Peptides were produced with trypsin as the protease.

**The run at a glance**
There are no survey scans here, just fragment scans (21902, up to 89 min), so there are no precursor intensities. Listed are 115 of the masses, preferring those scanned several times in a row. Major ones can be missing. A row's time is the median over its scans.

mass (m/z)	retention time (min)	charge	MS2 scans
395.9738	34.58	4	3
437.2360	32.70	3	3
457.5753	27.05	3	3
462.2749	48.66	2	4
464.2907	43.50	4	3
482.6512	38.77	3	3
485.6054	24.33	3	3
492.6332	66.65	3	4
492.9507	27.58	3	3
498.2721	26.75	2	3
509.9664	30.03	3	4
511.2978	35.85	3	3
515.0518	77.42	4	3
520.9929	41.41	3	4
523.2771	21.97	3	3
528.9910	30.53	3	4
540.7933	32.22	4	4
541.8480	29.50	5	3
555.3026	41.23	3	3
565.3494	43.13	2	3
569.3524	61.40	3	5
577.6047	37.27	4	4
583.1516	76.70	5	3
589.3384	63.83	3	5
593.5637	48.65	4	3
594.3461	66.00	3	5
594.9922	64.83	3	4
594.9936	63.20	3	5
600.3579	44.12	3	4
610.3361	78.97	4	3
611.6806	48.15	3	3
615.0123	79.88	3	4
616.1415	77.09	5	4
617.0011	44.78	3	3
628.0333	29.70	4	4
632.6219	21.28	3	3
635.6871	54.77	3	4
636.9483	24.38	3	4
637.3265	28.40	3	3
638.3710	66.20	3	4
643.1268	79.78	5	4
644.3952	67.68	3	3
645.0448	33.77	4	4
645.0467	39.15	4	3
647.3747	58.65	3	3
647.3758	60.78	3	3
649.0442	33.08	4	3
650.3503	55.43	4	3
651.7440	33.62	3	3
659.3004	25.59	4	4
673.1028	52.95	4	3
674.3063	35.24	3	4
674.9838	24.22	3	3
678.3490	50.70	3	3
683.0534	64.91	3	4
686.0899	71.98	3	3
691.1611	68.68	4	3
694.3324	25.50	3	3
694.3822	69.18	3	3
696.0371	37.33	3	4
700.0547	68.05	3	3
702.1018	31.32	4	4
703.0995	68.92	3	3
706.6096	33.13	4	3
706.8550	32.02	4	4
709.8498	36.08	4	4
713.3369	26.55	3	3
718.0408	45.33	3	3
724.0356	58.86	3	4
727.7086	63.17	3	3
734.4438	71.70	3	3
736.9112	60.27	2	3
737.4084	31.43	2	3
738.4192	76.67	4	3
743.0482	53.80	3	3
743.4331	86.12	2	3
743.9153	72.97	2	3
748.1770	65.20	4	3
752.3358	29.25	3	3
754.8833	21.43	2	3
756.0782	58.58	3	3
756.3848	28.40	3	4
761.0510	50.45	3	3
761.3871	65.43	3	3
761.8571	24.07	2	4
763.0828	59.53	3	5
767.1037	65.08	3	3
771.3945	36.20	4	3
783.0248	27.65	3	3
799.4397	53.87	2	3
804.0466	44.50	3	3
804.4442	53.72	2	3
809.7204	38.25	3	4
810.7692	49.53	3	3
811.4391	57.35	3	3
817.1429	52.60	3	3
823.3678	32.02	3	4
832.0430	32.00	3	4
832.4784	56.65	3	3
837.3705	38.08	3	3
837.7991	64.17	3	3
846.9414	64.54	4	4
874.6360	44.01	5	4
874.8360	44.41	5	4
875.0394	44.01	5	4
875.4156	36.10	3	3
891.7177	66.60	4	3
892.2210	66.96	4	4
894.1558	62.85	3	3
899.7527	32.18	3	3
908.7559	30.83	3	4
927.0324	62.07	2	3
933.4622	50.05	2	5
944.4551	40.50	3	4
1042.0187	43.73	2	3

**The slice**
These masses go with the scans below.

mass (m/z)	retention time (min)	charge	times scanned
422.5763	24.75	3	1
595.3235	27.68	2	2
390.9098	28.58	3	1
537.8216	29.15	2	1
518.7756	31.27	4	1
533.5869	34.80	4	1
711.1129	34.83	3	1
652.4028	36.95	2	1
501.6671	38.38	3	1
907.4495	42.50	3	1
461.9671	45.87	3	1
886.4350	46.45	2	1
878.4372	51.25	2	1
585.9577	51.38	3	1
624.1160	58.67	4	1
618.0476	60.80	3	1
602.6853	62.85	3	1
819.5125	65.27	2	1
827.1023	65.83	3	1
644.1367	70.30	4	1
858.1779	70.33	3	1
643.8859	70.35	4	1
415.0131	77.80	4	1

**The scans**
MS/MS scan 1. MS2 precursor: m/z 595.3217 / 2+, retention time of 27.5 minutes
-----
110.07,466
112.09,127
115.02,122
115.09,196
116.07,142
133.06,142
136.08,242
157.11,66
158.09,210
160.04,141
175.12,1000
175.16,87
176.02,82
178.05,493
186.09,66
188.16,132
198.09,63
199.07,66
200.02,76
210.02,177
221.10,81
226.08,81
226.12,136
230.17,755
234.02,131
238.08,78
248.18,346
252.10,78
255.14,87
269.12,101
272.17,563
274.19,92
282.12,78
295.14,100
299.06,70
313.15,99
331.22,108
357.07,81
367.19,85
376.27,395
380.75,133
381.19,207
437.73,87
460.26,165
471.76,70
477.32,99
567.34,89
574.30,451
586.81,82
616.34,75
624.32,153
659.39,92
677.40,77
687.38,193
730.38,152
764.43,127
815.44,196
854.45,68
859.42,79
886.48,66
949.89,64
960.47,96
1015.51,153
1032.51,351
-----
Peptide call: (tmt)-TENLQAER (0.99)
Explained peaks: 175.12 (y1), 616.34 (y5), 730.38 (y6), 859.42 (y7), 331.22 (b1), 460.26 (b2), 574.30 (b3), 687.38 (b4), 815.44 (b5), 886.48 (b6), 157.11 (y1-H2O), 158.09 (y1-NH3), 659.39 (a4), 586.81 (parent-NH3^2+), 112.09 (R-NH3 immonium), 230.17 (cleaved tag)

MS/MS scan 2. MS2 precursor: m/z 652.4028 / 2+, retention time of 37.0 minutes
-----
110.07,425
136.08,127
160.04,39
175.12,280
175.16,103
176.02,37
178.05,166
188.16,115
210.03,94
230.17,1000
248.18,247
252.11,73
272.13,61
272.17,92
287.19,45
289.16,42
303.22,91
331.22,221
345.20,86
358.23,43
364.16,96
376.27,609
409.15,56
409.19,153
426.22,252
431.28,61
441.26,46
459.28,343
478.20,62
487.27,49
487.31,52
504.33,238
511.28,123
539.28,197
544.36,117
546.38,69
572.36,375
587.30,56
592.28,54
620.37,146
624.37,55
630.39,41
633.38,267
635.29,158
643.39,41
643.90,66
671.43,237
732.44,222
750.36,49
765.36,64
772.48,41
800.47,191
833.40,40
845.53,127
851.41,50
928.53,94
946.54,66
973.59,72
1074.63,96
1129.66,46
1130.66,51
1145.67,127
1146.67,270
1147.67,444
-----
Peptide call: (tmt)-TQLVEQK(tmt) (0.99)
Explained peaks: 376.27 (y1), 504.33 (y2), 633.38 (y3), 732.44 (y4), 845.53 (y5), 973.59 (y6), 331.22 (b1), 459.28 (b2), 572.36 (b3), 671.43 (b4), 800.47 (b5), 928.53 (b6), 487.31 (y2-NH3), 441.26 (b2-H2O), 303.22 (a1), 431.28 (a2), 544.36 (a3), 772.48 (a5), 643.39 (parent-H2O^2+), 230.17 (cleaved tag)

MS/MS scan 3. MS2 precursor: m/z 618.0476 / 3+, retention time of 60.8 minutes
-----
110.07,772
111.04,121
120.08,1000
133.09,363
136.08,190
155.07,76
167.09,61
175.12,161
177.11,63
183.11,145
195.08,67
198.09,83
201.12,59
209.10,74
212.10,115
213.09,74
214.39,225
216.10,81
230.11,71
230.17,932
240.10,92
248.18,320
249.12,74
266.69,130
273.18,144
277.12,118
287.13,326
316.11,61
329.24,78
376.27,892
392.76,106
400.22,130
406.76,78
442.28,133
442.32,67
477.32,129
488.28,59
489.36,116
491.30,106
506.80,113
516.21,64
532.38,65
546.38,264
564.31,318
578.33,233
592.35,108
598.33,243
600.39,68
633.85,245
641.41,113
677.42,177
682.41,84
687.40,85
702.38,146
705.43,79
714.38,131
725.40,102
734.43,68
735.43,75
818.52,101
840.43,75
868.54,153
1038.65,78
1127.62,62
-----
Peptide call: (tmt)-VGVVGIGGLGHMGIK(tmt) (0.99)
Explained peaks: 376.27 (y1), 489.36 (y2), 546.38 (y3), 677.42 (y4), 329.24 (b1), 641.41 (b5), 868.54 (b8), 1038.65 (b10), 110.07 (H immonium), 230.17 (cleaved tag)

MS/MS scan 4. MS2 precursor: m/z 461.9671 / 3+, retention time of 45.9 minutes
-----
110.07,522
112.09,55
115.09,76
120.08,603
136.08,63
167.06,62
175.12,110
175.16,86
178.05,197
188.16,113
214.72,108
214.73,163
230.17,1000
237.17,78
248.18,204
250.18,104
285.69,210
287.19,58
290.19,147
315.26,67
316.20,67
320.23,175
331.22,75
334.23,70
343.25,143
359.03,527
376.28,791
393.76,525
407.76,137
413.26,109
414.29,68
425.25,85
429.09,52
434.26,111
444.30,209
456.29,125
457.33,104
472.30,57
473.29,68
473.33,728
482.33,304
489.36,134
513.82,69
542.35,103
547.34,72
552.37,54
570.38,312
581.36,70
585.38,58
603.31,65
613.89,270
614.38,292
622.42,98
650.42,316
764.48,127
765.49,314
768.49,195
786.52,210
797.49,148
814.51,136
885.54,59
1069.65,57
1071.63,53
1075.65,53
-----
Peptide call: (tmt)-LRPAFPPK(tmt) (0.99)
Explained peaks: 376.28 (y1), 473.33 (y2), 237.17 (y2^2+), 570.38 (y3), 285.69 (y3^2+), 885.54 (y6), 343.25 (b1), 250.18 (b2^2+), 334.23 (b4^2+), 814.51 (b5), 407.76 (b5^2+), 456.29 (b6^2+), 552.37 (y3-H2O), 482.33 (b2-NH3), 290.19 (b3-NH3^2+), 650.42 (b4-NH3), 797.49 (b5-NH3), 315.26 (a1), 786.52 (a5), 112.09 (R-NH3 immonium), 120.08 (F immonium), 230.17 (cleaved tag)

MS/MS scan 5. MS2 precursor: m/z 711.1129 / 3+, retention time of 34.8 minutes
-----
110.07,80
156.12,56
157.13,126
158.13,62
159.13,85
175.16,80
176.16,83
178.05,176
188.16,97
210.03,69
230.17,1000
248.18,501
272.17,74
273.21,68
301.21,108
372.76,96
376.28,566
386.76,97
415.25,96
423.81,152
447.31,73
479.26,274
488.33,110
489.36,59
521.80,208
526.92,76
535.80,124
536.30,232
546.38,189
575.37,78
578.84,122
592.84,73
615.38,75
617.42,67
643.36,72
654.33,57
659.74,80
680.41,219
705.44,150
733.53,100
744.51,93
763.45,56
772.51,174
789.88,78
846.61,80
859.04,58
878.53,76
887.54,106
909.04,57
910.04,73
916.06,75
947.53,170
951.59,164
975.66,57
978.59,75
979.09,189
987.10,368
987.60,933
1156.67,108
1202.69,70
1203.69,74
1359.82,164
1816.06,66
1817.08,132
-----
Peptide call: (tmt)-ANK(tmt)PSAEELK(tmt)K(tmt) (0.99)
Explained peaks: 376.28 (y1), 733.53 (y2), 846.61 (y3), 423.81 (y3^2+), 975.66 (y4), 488.33 (y4^2+), 1359.82 (y8), 680.41 (y8^2+), 859.04 (y9^2+), 916.06 (y10^2+), 301.21 (b1), 415.25 (b2), 772.51 (b3), 386.76 (b3^2+), 1156.67 (b7), 578.84 (b7^2+), 643.36 (b8^2+), 878.53 (b10^2+), 273.21 (a1), 744.51 (a3), 705.44 (parent-NH3^3+), 230.17 (cleaved tag)

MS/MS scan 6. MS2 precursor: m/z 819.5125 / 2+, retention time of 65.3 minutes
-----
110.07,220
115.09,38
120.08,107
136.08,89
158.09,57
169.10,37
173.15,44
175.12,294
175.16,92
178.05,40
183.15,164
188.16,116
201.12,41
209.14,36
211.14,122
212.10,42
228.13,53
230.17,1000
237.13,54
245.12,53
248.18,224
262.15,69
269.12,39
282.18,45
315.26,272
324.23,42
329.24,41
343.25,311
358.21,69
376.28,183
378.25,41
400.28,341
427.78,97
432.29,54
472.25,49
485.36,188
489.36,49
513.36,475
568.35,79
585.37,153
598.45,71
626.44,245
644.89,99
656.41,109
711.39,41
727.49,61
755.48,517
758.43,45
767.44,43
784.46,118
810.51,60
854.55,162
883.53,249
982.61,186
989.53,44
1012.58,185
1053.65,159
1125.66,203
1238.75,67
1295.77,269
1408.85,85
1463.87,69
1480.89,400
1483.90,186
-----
Peptide call: (tmt)-LGLIEVQAPILSR (0.99)
Explained peaks: 175.12 (y1), 262.15 (y2), 585.37 (y5), 656.41 (y6), 784.46 (y7), 883.53 (y8), 1012.58 (y9), 1125.66 (y10), 1238.75 (y11), 1295.77 (y12), 343.25 (b1), 400.28 (b2), 513.36 (b3), 626.44 (b4), 755.48 (b5), 854.55 (b6), 982.61 (b7), 1053.65 (b8), 158.09 (y1-NH3), 245.12 (y2-NH3), 358.21 (y3-NH3), 568.35 (y5-NH3), 767.44 (y7-NH3), 315.26 (a1), 485.36 (a3), 598.45 (a4), 727.49 (a5), 810.51 (parent-H2O^2+), 169.10 (int. AP), 183.15 (int. PI-CO), 201.12 (int. LS), 211.14 (int. PI), 228.13 (int. VQ), 282.18 (int. API), 324.23 (int. PIL), 230.17 (cleaved tag)

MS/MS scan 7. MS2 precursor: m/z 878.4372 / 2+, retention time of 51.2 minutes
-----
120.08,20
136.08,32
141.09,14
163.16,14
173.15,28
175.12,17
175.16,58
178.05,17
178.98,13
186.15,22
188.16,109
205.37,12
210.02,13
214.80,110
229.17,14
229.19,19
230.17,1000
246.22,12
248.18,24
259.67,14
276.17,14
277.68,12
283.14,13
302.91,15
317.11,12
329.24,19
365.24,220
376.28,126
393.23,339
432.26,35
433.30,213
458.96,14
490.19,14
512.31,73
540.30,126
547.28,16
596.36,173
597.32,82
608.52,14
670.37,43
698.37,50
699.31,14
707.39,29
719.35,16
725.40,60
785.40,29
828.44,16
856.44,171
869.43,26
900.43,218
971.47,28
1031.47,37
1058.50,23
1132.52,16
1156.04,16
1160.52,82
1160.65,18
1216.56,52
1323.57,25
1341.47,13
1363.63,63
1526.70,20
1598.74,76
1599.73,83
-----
Peptide call: (tmt)-YFGTSDMEYGK(tmt) (0.99)
Explained peaks: 376.28 (y1), 433.30 (y2), 596.36 (y3), 725.40 (y4), 856.44 (y5), 971.47 (y6), 1058.50 (y7), 1216.56 (y9), 1363.63 (y10), 393.23 (b1), 540.30 (b2), 597.32 (b3), 698.37 (b4), 785.40 (b5), 900.43 (b6), 1031.47 (b7), 1160.52 (b8), 1323.57 (b9), 707.39 (y4-H2O), 365.24 (a1), 512.31 (a2), 670.37 (a4), 1132.52 (a8), 869.43 (parent-H2O^2+), 120.08 (F immonium), 136.08 (Y immonium), 230.17 (cleaved tag)

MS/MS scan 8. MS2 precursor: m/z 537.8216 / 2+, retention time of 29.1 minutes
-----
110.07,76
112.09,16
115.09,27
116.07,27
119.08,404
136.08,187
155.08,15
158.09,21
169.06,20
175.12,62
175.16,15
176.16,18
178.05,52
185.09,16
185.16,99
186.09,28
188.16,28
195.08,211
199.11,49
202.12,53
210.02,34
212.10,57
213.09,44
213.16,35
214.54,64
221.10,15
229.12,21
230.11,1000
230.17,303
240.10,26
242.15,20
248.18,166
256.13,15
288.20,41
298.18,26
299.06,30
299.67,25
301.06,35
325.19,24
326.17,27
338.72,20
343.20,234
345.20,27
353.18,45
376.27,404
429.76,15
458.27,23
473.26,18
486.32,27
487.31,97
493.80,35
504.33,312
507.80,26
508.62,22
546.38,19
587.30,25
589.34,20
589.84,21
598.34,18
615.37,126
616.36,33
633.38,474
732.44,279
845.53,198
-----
Compared with scan 2, the neutral mass is about 229.16 Da lighter. Recurring here: that scan's y1, y2, y3, y4 and y5. Shifted by that mass: that scan's b2 to 230.11, b3 to 343.20.
Peptide call: TQLVEQK(tmt) (0.99)
Explained peaks: 376.27 (y1), 504.33 (y2), 633.38 (y3), 732.44 (y4), 845.53 (y5), 230.11 (b2), 343.20 (b3), 486.32 (y2-H2O), 615.37 (y3-H2O), 212.10 (b2-H2O), 213.09 (b2-NH3), 325.19 (b3-H2O), 326.17 (b3-NH3), 202.12 (a2), 185.16 (int. LV-CO), 213.16 (int. LV), 229.12 (int. VE), 242.15 (int. QL), 230.17 (cleaved tag)

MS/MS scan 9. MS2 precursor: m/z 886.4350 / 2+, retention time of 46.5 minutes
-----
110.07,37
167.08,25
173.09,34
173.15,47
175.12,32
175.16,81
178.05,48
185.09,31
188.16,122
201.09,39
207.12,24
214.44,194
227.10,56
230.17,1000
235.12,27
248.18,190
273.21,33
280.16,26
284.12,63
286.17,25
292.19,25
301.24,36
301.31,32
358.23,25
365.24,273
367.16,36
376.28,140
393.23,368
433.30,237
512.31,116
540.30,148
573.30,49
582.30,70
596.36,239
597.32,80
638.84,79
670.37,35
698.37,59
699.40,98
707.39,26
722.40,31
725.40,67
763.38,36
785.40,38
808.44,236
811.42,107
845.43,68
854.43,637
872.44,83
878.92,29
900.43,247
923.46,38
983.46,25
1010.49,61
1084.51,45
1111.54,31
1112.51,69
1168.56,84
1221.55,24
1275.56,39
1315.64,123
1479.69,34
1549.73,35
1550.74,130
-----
Relative to scan 7, the neutral mass is about 16.00 Da heavier. The peaks in common include that scan's b3, b4, b5, b6, y1, y2, y3 and y4. Moved by the same mass: that scan's y5 to 872.44.
Peptide call: (tmt)-YFGTSDM(ox)EYGK(tmt) (0.99)
Explained peaks: 376.28 (y1), 433.30 (y2), 596.36 (y3), 725.40 (y4), 872.44 (y5), 393.23 (b1), 540.30 (b2), 597.32 (b3), 698.37 (b4), 785.40 (b5), 900.43 (b6), 707.39 (y4-H2O), 808.44 (y5-CH4SO), 854.43 (y5-H2O), 1010.49 (y7-CH4SO), 1111.54 (y8-CH4SO), 1168.56 (y9-CH4SO), 1315.64 (y10-CH4SO), 983.46 (b7-CH4SO), 1112.51 (b8-CH4SO), 1275.56 (b9-CH4SO), 365.24 (a1), 512.31 (a2), 670.37 (a4), 230.17 (cleaved tag)

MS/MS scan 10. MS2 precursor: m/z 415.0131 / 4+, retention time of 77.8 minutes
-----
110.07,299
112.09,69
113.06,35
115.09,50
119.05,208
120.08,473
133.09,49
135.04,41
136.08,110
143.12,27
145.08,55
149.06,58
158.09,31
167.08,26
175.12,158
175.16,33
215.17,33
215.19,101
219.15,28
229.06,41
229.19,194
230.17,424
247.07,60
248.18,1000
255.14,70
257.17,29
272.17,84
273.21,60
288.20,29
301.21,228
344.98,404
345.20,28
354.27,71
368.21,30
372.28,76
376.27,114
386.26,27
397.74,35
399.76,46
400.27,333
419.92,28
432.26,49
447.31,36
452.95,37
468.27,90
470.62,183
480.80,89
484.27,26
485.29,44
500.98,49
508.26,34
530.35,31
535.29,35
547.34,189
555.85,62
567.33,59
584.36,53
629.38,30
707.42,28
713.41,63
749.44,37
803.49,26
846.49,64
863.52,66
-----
Peptide call: no confident match

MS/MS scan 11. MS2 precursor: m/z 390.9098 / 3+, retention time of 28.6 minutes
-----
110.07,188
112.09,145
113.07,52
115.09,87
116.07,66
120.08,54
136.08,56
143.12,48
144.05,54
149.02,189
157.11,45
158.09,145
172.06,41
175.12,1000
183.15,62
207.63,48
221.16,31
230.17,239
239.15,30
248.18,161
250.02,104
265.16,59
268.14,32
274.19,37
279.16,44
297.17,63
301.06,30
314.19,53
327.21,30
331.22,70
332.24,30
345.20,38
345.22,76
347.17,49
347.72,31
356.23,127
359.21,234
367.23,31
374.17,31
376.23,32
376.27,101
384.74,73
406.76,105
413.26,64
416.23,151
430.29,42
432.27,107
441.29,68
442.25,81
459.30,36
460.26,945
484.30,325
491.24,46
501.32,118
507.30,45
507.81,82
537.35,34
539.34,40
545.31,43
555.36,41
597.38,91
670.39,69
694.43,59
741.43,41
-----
Peptide call: (tmt)-ETPIAVRR (0.99)
Explained peaks: 175.12 (y1), 331.22 (y2), 430.29 (y3), 501.32 (y4), 356.23 (y6^2+), 406.76 (y7^2+), 359.21 (b1), 460.26 (b2), 670.39 (b4), 741.43 (b5), 157.11 (y1-H2O), 158.09 (y1-NH3), 314.19 (y2-NH3), 413.26 (y3-NH3), 484.30 (y4-NH3), 597.38 (y5-NH3), 694.43 (y6-NH3), 347.72 (y6-NH3^2+), 442.25 (b2-H2O), 432.27 (a2), 327.21 (int. AVR), 537.35 (int. PIAVR), 112.09 (R-NH3 immonium), 230.17 (cleaved tag)

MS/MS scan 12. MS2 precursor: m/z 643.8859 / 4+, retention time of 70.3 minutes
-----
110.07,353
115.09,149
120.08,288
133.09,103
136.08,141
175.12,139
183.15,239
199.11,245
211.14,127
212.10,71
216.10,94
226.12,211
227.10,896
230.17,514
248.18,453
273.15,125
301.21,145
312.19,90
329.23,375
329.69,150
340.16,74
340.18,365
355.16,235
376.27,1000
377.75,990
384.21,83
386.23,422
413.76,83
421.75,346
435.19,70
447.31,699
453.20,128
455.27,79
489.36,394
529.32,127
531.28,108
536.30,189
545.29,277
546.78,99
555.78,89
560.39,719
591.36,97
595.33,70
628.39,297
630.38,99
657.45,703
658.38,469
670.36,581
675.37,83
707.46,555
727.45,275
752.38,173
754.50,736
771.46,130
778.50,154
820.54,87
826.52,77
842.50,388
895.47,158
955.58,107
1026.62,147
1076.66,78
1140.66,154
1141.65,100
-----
Peptide call: (tmt)-APM(ox)ILALANPEPEILPPLAK(tmt) (0.99)
Explained peaks: 376.27 (y1), 447.31 (y2), 560.39 (y3), 657.45 (y4), 329.23 (y4^2+), 754.50 (y5), 377.75 (y5^2+), 301.21 (b1), 545.29 (b3), 658.38 (b4), 771.46 (b5), 842.50 (b6), 955.58 (b7), 1026.62 (b8), 1140.66 (b9), 707.46 (b5-CH4SO), 778.50 (b6-CH4SO), 1076.66 (b9-CH4SO), 630.38 (a4), 183.15 (int. LP-CO), 199.11 (int. PE-CO), 211.14 (int. LP), 212.10 (int. NP), 227.10 (int. PE), 340.18 (int. PEI), 453.20 (int. PEPE), 230.17 (cleaved tag)

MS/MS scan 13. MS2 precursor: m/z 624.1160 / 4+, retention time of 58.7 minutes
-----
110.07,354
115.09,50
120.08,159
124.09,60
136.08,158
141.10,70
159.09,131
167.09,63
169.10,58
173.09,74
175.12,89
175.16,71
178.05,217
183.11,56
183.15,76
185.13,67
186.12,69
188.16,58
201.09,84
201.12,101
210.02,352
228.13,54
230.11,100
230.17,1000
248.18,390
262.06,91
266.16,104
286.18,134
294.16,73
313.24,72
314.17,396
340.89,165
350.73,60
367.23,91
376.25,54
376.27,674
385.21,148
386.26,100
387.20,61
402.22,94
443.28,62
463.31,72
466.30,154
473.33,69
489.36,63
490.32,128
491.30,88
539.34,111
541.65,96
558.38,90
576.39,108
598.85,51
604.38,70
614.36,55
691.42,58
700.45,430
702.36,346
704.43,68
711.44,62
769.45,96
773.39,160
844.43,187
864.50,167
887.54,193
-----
Peptide call: (tmt)-AGAGTDAAIDSLK(tmt)PYLDK(tmt) (0.85)
Explained peaks: 376.27 (y1), 491.30 (y2), 604.38 (y3), 864.50 (y5), 711.44 (y8^2+), 702.36 (b6), 773.39 (b7), 844.43 (b8), 887.54 (y12-H2O^2+), 230.11 (int. AGT), 558.38 (int. SLK(tmt)), 136.08 (Y immonium), 230.17 (cleaved tag)

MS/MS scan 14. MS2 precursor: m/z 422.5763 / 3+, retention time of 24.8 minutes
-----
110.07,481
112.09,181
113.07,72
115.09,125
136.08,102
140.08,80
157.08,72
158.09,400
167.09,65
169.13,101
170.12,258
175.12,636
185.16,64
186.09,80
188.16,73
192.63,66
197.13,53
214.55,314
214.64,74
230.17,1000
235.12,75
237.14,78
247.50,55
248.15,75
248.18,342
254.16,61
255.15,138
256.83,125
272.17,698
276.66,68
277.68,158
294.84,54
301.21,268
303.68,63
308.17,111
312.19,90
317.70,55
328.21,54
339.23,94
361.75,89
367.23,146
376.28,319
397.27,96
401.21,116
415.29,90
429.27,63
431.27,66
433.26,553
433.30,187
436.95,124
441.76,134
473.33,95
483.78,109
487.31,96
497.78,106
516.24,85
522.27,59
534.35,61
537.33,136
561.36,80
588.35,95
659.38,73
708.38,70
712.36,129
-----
Peptide call: (tmt)-APRPVDEPR (0.99)
Explained peaks: 175.12 (y1), 272.17 (y2), 401.21 (y3), 516.24 (y4), 712.36 (y6), 301.21 (b1), 277.68 (b3^2+), 433.26 (b6^2+), 497.78 (b7^2+), 158.09 (y1-NH3), 254.16 (y2-H2O), 255.15 (y2-NH3), 537.33 (b3-NH3), 317.70 (b4-NH3^2+), 367.23 (b5-NH3^2+), 112.09 (R-NH3 immonium), 230.17 (cleaved tag)

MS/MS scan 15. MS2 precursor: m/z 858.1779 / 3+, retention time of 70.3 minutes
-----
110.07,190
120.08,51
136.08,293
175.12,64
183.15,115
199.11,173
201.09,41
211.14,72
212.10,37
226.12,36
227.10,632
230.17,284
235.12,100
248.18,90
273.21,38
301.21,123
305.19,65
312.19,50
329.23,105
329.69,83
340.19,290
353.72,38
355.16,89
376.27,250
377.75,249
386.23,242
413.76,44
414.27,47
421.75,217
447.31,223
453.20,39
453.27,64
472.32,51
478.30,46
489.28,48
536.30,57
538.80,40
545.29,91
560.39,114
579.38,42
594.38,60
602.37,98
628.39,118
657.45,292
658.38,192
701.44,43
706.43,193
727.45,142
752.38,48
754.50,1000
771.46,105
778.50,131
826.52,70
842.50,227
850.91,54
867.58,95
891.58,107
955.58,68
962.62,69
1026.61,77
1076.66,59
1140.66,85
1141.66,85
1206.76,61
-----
The same neutral mass as scan 12, at another charge and at about the same time. Recurring here: that scan's b9, y1, y2, y3, y4, y4^2+, y5 and y5^2+.
Peptide call: (tmt)-APM(ox)ILALANPEPEILPPLAK(tmt) (0.99)
Explained peaks: 376.27 (y1), 447.31 (y2), 560.39 (y3), 657.45 (y4), 329.23 (y4^2+), 754.50 (y5), 377.75 (y5^2+), 867.58 (y6), 1206.76 (y9), 301.21 (b1), 545.29 (b3), 658.38 (b4), 771.46 (b5), 842.50 (b6), 955.58 (b7), 1026.61 (b8), 1140.66 (b9), 594.38 (b4-CH4SO), 778.50 (b6-CH4SO), 891.58 (b7-CH4SO), 962.62 (b8-CH4SO), 1076.66 (b9-CH4SO), 273.21 (a1), 183.15 (int. LP-CO), 199.11 (int. PE-CO), 211.14 (int. LP), 212.10 (int. NP), 227.10 (int. PE), 340.19 (int. PEI), 453.20 (int. PEPE), 453.27 (int. PEIL), 230.17 (cleaved tag), 1141.66 (b9 13C)

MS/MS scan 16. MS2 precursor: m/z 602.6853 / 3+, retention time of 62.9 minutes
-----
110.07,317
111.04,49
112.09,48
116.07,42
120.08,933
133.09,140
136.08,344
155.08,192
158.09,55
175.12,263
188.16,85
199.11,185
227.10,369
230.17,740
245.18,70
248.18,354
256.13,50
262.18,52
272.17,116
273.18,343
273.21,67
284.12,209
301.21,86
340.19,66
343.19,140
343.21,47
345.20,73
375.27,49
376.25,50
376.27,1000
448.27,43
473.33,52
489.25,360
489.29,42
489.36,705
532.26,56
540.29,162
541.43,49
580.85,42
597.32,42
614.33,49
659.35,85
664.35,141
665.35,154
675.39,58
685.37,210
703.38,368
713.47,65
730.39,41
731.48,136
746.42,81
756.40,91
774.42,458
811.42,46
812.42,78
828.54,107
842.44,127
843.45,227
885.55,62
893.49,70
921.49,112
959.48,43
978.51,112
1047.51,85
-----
Peptide call: (tmt)-SGDLTAFGPELLK(tmt) (0.99)
Explained peaks: 376.27 (y1), 489.36 (y2), 245.18 (y2^2+), 731.48 (y4), 828.54 (y5), 885.55 (y6), 489.25 (b3), 703.38 (b5), 774.42 (b6), 921.49 (b7), 978.51 (b8), 713.47 (y4-H2O), 685.37 (b5-H2O), 756.40 (b6-H2O), 675.39 (a5), 746.42 (a6), 893.49 (a7), 155.08 (int. GP), 199.11 (int. PE-CO), 227.10 (int. PE), 284.12 (int. GPE), 340.19 (int. PEL), 120.08 (F immonium), 230.17 (cleaved tag)

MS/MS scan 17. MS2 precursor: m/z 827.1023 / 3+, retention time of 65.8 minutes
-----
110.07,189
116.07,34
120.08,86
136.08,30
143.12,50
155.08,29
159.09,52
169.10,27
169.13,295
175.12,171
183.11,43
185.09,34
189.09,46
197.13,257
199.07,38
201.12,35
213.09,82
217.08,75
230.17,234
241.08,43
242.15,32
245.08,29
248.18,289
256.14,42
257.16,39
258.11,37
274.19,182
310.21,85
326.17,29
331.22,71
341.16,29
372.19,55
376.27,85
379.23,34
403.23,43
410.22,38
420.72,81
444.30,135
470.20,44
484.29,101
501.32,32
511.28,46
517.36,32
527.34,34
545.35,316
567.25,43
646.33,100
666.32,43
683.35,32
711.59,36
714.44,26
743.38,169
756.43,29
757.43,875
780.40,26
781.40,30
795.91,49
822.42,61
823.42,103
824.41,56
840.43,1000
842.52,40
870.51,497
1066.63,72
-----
Peptide call: (tmt)-TLTPDIPVLSEEDPPGWEVR (0.99)
Explained peaks: 175.12 (y1), 274.19 (y2), 403.23 (y3), 646.33 (y5), 743.38 (y6), 372.19 (y6^2+), 840.43 (y7), 420.72 (y7^2+), 331.22 (b1), 444.30 (b2), 545.35 (b3), 757.43 (b5), 870.51 (b6), 1066.63 (b8), 257.16 (y2-NH3), 822.42 (y7-H2O), 527.34 (b3-H2O), 517.36 (a3), 842.52 (a6), 155.08 (int. PG), 169.13 (int. PV-CO), 183.11 (int. LS-H2O), 185.09 (int. PD-CO), 189.09 (int. SE-CO), 197.13 (int. PV), 199.07 (int. SE-H2O), 201.12 (int. LS), 213.09 (int. PD), 217.08 (int. SE), 245.08 (int. ED), 310.21 (int. IPV), 326.17 (int. PDI), 341.16 (int. PGW), 470.20 (int. PGWE), 567.25 (int. PPGWE), 666.32 (int. PPGWEV), 159.09 (W immonium), 230.17 (cleaved tag)

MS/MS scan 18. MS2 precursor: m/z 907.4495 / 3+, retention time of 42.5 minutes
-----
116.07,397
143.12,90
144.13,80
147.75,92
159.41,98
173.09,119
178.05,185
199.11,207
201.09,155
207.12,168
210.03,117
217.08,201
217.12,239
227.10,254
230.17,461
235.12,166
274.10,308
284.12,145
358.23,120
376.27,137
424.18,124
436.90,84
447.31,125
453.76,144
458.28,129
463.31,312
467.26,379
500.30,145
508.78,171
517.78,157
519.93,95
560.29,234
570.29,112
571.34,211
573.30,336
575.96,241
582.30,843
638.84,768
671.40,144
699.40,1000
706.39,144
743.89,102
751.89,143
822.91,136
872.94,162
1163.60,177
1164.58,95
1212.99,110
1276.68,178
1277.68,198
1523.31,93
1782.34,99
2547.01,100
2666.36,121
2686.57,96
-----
Peptide call: (tmt)-QAAAQPHTEIPEGTTAEEAGIGDTP (0.90)
Explained peaks: 116.07 (y1), 217.12 (y2), 358.23 (b1), 500.30 (b3), 571.34 (b4), 699.40 (b5), 467.26 (b7^2+), 517.78 (b8^2+), 1163.60 (b9), 582.30 (b9^2+), 1276.68 (b10), 638.84 (b10^2+), 751.89 (b12^2+), 199.11 (y2-H2O), 508.78 (b8-H2O^2+), 573.30 (b9-H2O^2+), 872.94 (b15-NH3^2+), 671.40 (a5), 173.09 (int. TA), 201.09 (int. AE), 207.12 (int. PH-CO), 217.08 (int. DT), 227.10 (int. PE), 235.12 (int. PH), 274.10 (int. GDT), 284.12 (int. PEG), 230.17 (cleaved tag), 1277.68 (b10 13C)

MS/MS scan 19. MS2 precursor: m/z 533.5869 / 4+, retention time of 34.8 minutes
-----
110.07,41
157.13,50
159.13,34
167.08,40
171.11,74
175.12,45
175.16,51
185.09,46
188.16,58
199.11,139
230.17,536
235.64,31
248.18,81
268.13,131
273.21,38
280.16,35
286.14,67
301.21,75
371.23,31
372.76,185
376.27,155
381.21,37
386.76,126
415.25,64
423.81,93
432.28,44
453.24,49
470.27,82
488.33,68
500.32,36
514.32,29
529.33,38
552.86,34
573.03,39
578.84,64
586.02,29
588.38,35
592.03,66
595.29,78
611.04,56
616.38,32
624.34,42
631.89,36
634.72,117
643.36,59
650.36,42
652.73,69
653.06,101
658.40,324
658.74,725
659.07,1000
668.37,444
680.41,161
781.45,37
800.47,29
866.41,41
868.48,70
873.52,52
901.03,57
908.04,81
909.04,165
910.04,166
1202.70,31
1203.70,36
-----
Same neutral mass as scan 5, at another charge and at about the same time. Shared peaks include that scan's b2, b3^2+, b7^2+, b8^2+, y1, y3^2+, y4^2+ and y8^2+.
Peptide call: (tmt)-ANK(tmt)PSAEELK(tmt)K(tmt) (0.99)
Explained peaks: 376.27 (y1), 423.81 (y3^2+), 488.33 (y4^2+), 552.86 (y5^2+), 588.38 (y6^2+), 631.89 (y7^2+), 680.41 (y8^2+), 573.03 (y9^3+), 611.04 (y10^3+), 301.21 (b1), 415.25 (b2), 386.76 (b3^2+), 514.32 (b6^2+), 578.84 (b7^2+), 643.36 (b8^2+), 586.02 (b10^3+), 273.21 (a1), 529.33 (parent-NH3^4+), 230.17 (cleaved tag)

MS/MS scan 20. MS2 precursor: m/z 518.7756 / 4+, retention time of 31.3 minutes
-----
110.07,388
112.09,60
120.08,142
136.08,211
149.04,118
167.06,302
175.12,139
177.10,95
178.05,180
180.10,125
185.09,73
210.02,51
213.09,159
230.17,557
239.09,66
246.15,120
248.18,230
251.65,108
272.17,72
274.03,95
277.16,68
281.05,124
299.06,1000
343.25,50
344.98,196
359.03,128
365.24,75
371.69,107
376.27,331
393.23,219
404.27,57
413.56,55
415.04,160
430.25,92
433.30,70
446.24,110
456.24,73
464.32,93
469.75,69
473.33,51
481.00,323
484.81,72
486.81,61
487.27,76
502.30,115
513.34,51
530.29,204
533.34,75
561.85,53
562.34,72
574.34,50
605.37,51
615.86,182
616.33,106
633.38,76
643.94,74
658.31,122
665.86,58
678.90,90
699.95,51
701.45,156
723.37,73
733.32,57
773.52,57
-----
Peptide call: (tmt)-YHPDVSK(tmt)EPDAEAR (0.99)
Explained peaks: 175.12 (y1), 246.15 (y2), 446.24 (y4), 658.31 (y6), 616.33 (y9^2+), 665.86 (y10^2+), 723.37 (y11^2+), 393.23 (b1), 530.29 (b2), 371.69 (b4^2+), 365.24 (a1), 502.30 (a2), 574.34 (int. SK(tmt)E), 110.07 (H immonium), 112.09 (R-NH3 immonium), 136.08 (Y immonium), 230.17 (cleaved tag)

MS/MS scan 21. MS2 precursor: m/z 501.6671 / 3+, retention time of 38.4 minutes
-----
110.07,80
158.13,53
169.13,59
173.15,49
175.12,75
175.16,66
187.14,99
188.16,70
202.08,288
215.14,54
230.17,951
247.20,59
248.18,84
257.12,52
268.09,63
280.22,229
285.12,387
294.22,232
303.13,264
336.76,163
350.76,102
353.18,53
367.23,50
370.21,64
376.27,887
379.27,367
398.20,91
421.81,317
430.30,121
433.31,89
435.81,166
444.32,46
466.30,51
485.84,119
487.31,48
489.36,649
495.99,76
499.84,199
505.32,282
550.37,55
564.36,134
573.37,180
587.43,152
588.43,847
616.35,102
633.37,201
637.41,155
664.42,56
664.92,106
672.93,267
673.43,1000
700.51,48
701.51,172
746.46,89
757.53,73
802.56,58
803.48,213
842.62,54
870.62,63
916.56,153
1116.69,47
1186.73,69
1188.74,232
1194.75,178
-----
Peptide call: (tmt)-K(tmt)LGLQEK(tmt) (0.99)
Explained peaks: 376.27 (y1), 505.32 (y2), 633.37 (y3), 746.46 (y4), 803.48 (y5), 916.56 (y6), 587.43 (b1), 294.22 (b1^2+), 700.51 (b2), 350.76 (b2^2+), 757.53 (b3), 379.27 (b3^2+), 870.62 (b4), 435.81 (b4^2+), 499.84 (b5^2+), 564.36 (b6^2+), 487.31 (y2-H2O), 616.35 (y3-NH3), 842.62 (a4), 495.99 (parent-NH3^3+), 230.17 (cleaved tag)

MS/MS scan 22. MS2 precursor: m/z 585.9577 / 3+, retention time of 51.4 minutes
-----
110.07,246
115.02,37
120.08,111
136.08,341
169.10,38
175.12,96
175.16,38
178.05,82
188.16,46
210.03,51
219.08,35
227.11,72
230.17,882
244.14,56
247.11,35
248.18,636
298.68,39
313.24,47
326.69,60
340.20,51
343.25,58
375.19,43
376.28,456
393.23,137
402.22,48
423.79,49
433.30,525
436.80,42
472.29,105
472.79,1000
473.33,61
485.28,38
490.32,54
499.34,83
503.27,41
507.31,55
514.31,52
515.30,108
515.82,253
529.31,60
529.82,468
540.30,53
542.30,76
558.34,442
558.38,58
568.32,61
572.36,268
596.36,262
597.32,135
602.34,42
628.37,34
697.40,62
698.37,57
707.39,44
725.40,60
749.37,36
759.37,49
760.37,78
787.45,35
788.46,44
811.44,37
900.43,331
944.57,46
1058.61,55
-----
The same neutral mass as scan 7, at another charge and at about the same time. Shared peaks include that scan's b2, b3, b4, b6, y1, y2, y3 and y4.
Peptide call: (tmt)-YFGTSDMEYGK(tmt) (0.99)
Explained peaks: 376.28 (y1), 433.30 (y2), 596.36 (y3), 298.68 (y3^2+), 725.40 (y4), 393.23 (b1), 540.30 (b2), 597.32 (b3), 698.37 (b4), 900.43 (b6), 707.39 (y4-H2O), 120.08 (F immonium), 136.08 (Y immonium), 230.17 (cleaved tag)

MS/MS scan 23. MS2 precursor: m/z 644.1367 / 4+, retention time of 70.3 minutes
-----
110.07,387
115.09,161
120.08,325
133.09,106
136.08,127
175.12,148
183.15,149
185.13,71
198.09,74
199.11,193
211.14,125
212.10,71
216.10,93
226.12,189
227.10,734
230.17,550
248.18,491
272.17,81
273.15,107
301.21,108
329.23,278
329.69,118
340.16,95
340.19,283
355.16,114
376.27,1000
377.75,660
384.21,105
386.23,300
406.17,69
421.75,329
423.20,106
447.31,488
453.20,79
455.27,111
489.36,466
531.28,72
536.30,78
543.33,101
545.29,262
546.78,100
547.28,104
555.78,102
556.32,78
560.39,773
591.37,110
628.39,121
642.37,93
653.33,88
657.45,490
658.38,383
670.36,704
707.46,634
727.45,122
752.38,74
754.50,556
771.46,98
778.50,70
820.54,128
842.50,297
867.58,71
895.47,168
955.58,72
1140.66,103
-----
Peptide call: (tmt)-APM(ox)ILALANPEPEILPPLAK(tmt) with an M+1 precursor (0.98)
Explained peaks: 376.27 (y1), 447.31 (y2), 560.39 (y3), 657.45 (y4), 329.23 (y4^2+), 754.50 (y5), 377.75 (y5^2+), 867.58 (y6), 301.21 (b1), 545.29 (b3), 658.38 (b4), 771.46 (b5), 842.50 (b6), 955.58 (b7), 1140.66 (b9), 707.46 (b5-CH4SO), 778.50 (b6-CH4SO), 340.19 (int. PEI), 453.20 (int. PEPE), 230.17 (cleaved tag)

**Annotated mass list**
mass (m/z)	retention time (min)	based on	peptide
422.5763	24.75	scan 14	(tmt)-APRPVDEPR
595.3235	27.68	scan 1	(tmt)-TENLQAER
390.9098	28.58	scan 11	(tmt)-ETPIAVRR
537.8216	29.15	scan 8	TQLVEQK(tmt)
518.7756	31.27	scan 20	(tmt)-YHPDVSK(tmt)EPDAEAR
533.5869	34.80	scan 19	(tmt)-ANK(tmt)PSAEELK(tmt)K(tmt)
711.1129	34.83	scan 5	(tmt)-ANK(tmt)PSAEELK(tmt)K(tmt)
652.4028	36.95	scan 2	(tmt)-TQLVEQK(tmt)
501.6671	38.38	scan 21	(tmt)-K(tmt)LGLQEK(tmt)
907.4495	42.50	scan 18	(tmt)-QAAAQPHTEIPEGTTAEEAGIGDTP
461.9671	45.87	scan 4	(tmt)-LRPAFPPK(tmt)
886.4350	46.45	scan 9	(tmt)-YFGTSDM(ox)EYGK(tmt)
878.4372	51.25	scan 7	(tmt)-YFGTSDMEYGK(tmt)
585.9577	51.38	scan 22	(tmt)-YFGTSDMEYGK(tmt)
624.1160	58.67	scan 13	(tmt)-AGAGTDAAIDSLK(tmt)PYLDK(tmt)
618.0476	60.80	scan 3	(tmt)-VGVVGIGGLGHMGIK(tmt)
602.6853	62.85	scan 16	(tmt)-SGDLTAFGPELLK(tmt)
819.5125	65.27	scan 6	(tmt)-LGLIEVQAPILSR
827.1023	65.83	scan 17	(tmt)-TLTPDIPVLSEEDPPGWEVR
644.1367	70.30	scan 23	(tmt)-APM(ox)ILALANPEPEILPPLAK(tmt) with an M+1 precursor
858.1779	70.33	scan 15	(tmt)-APM(ox)ILALANPEPEILPPLAK(tmt)
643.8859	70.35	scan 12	(tmt)-APM(ox)ILALANPEPEILPPLAK(tmt)
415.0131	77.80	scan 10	no label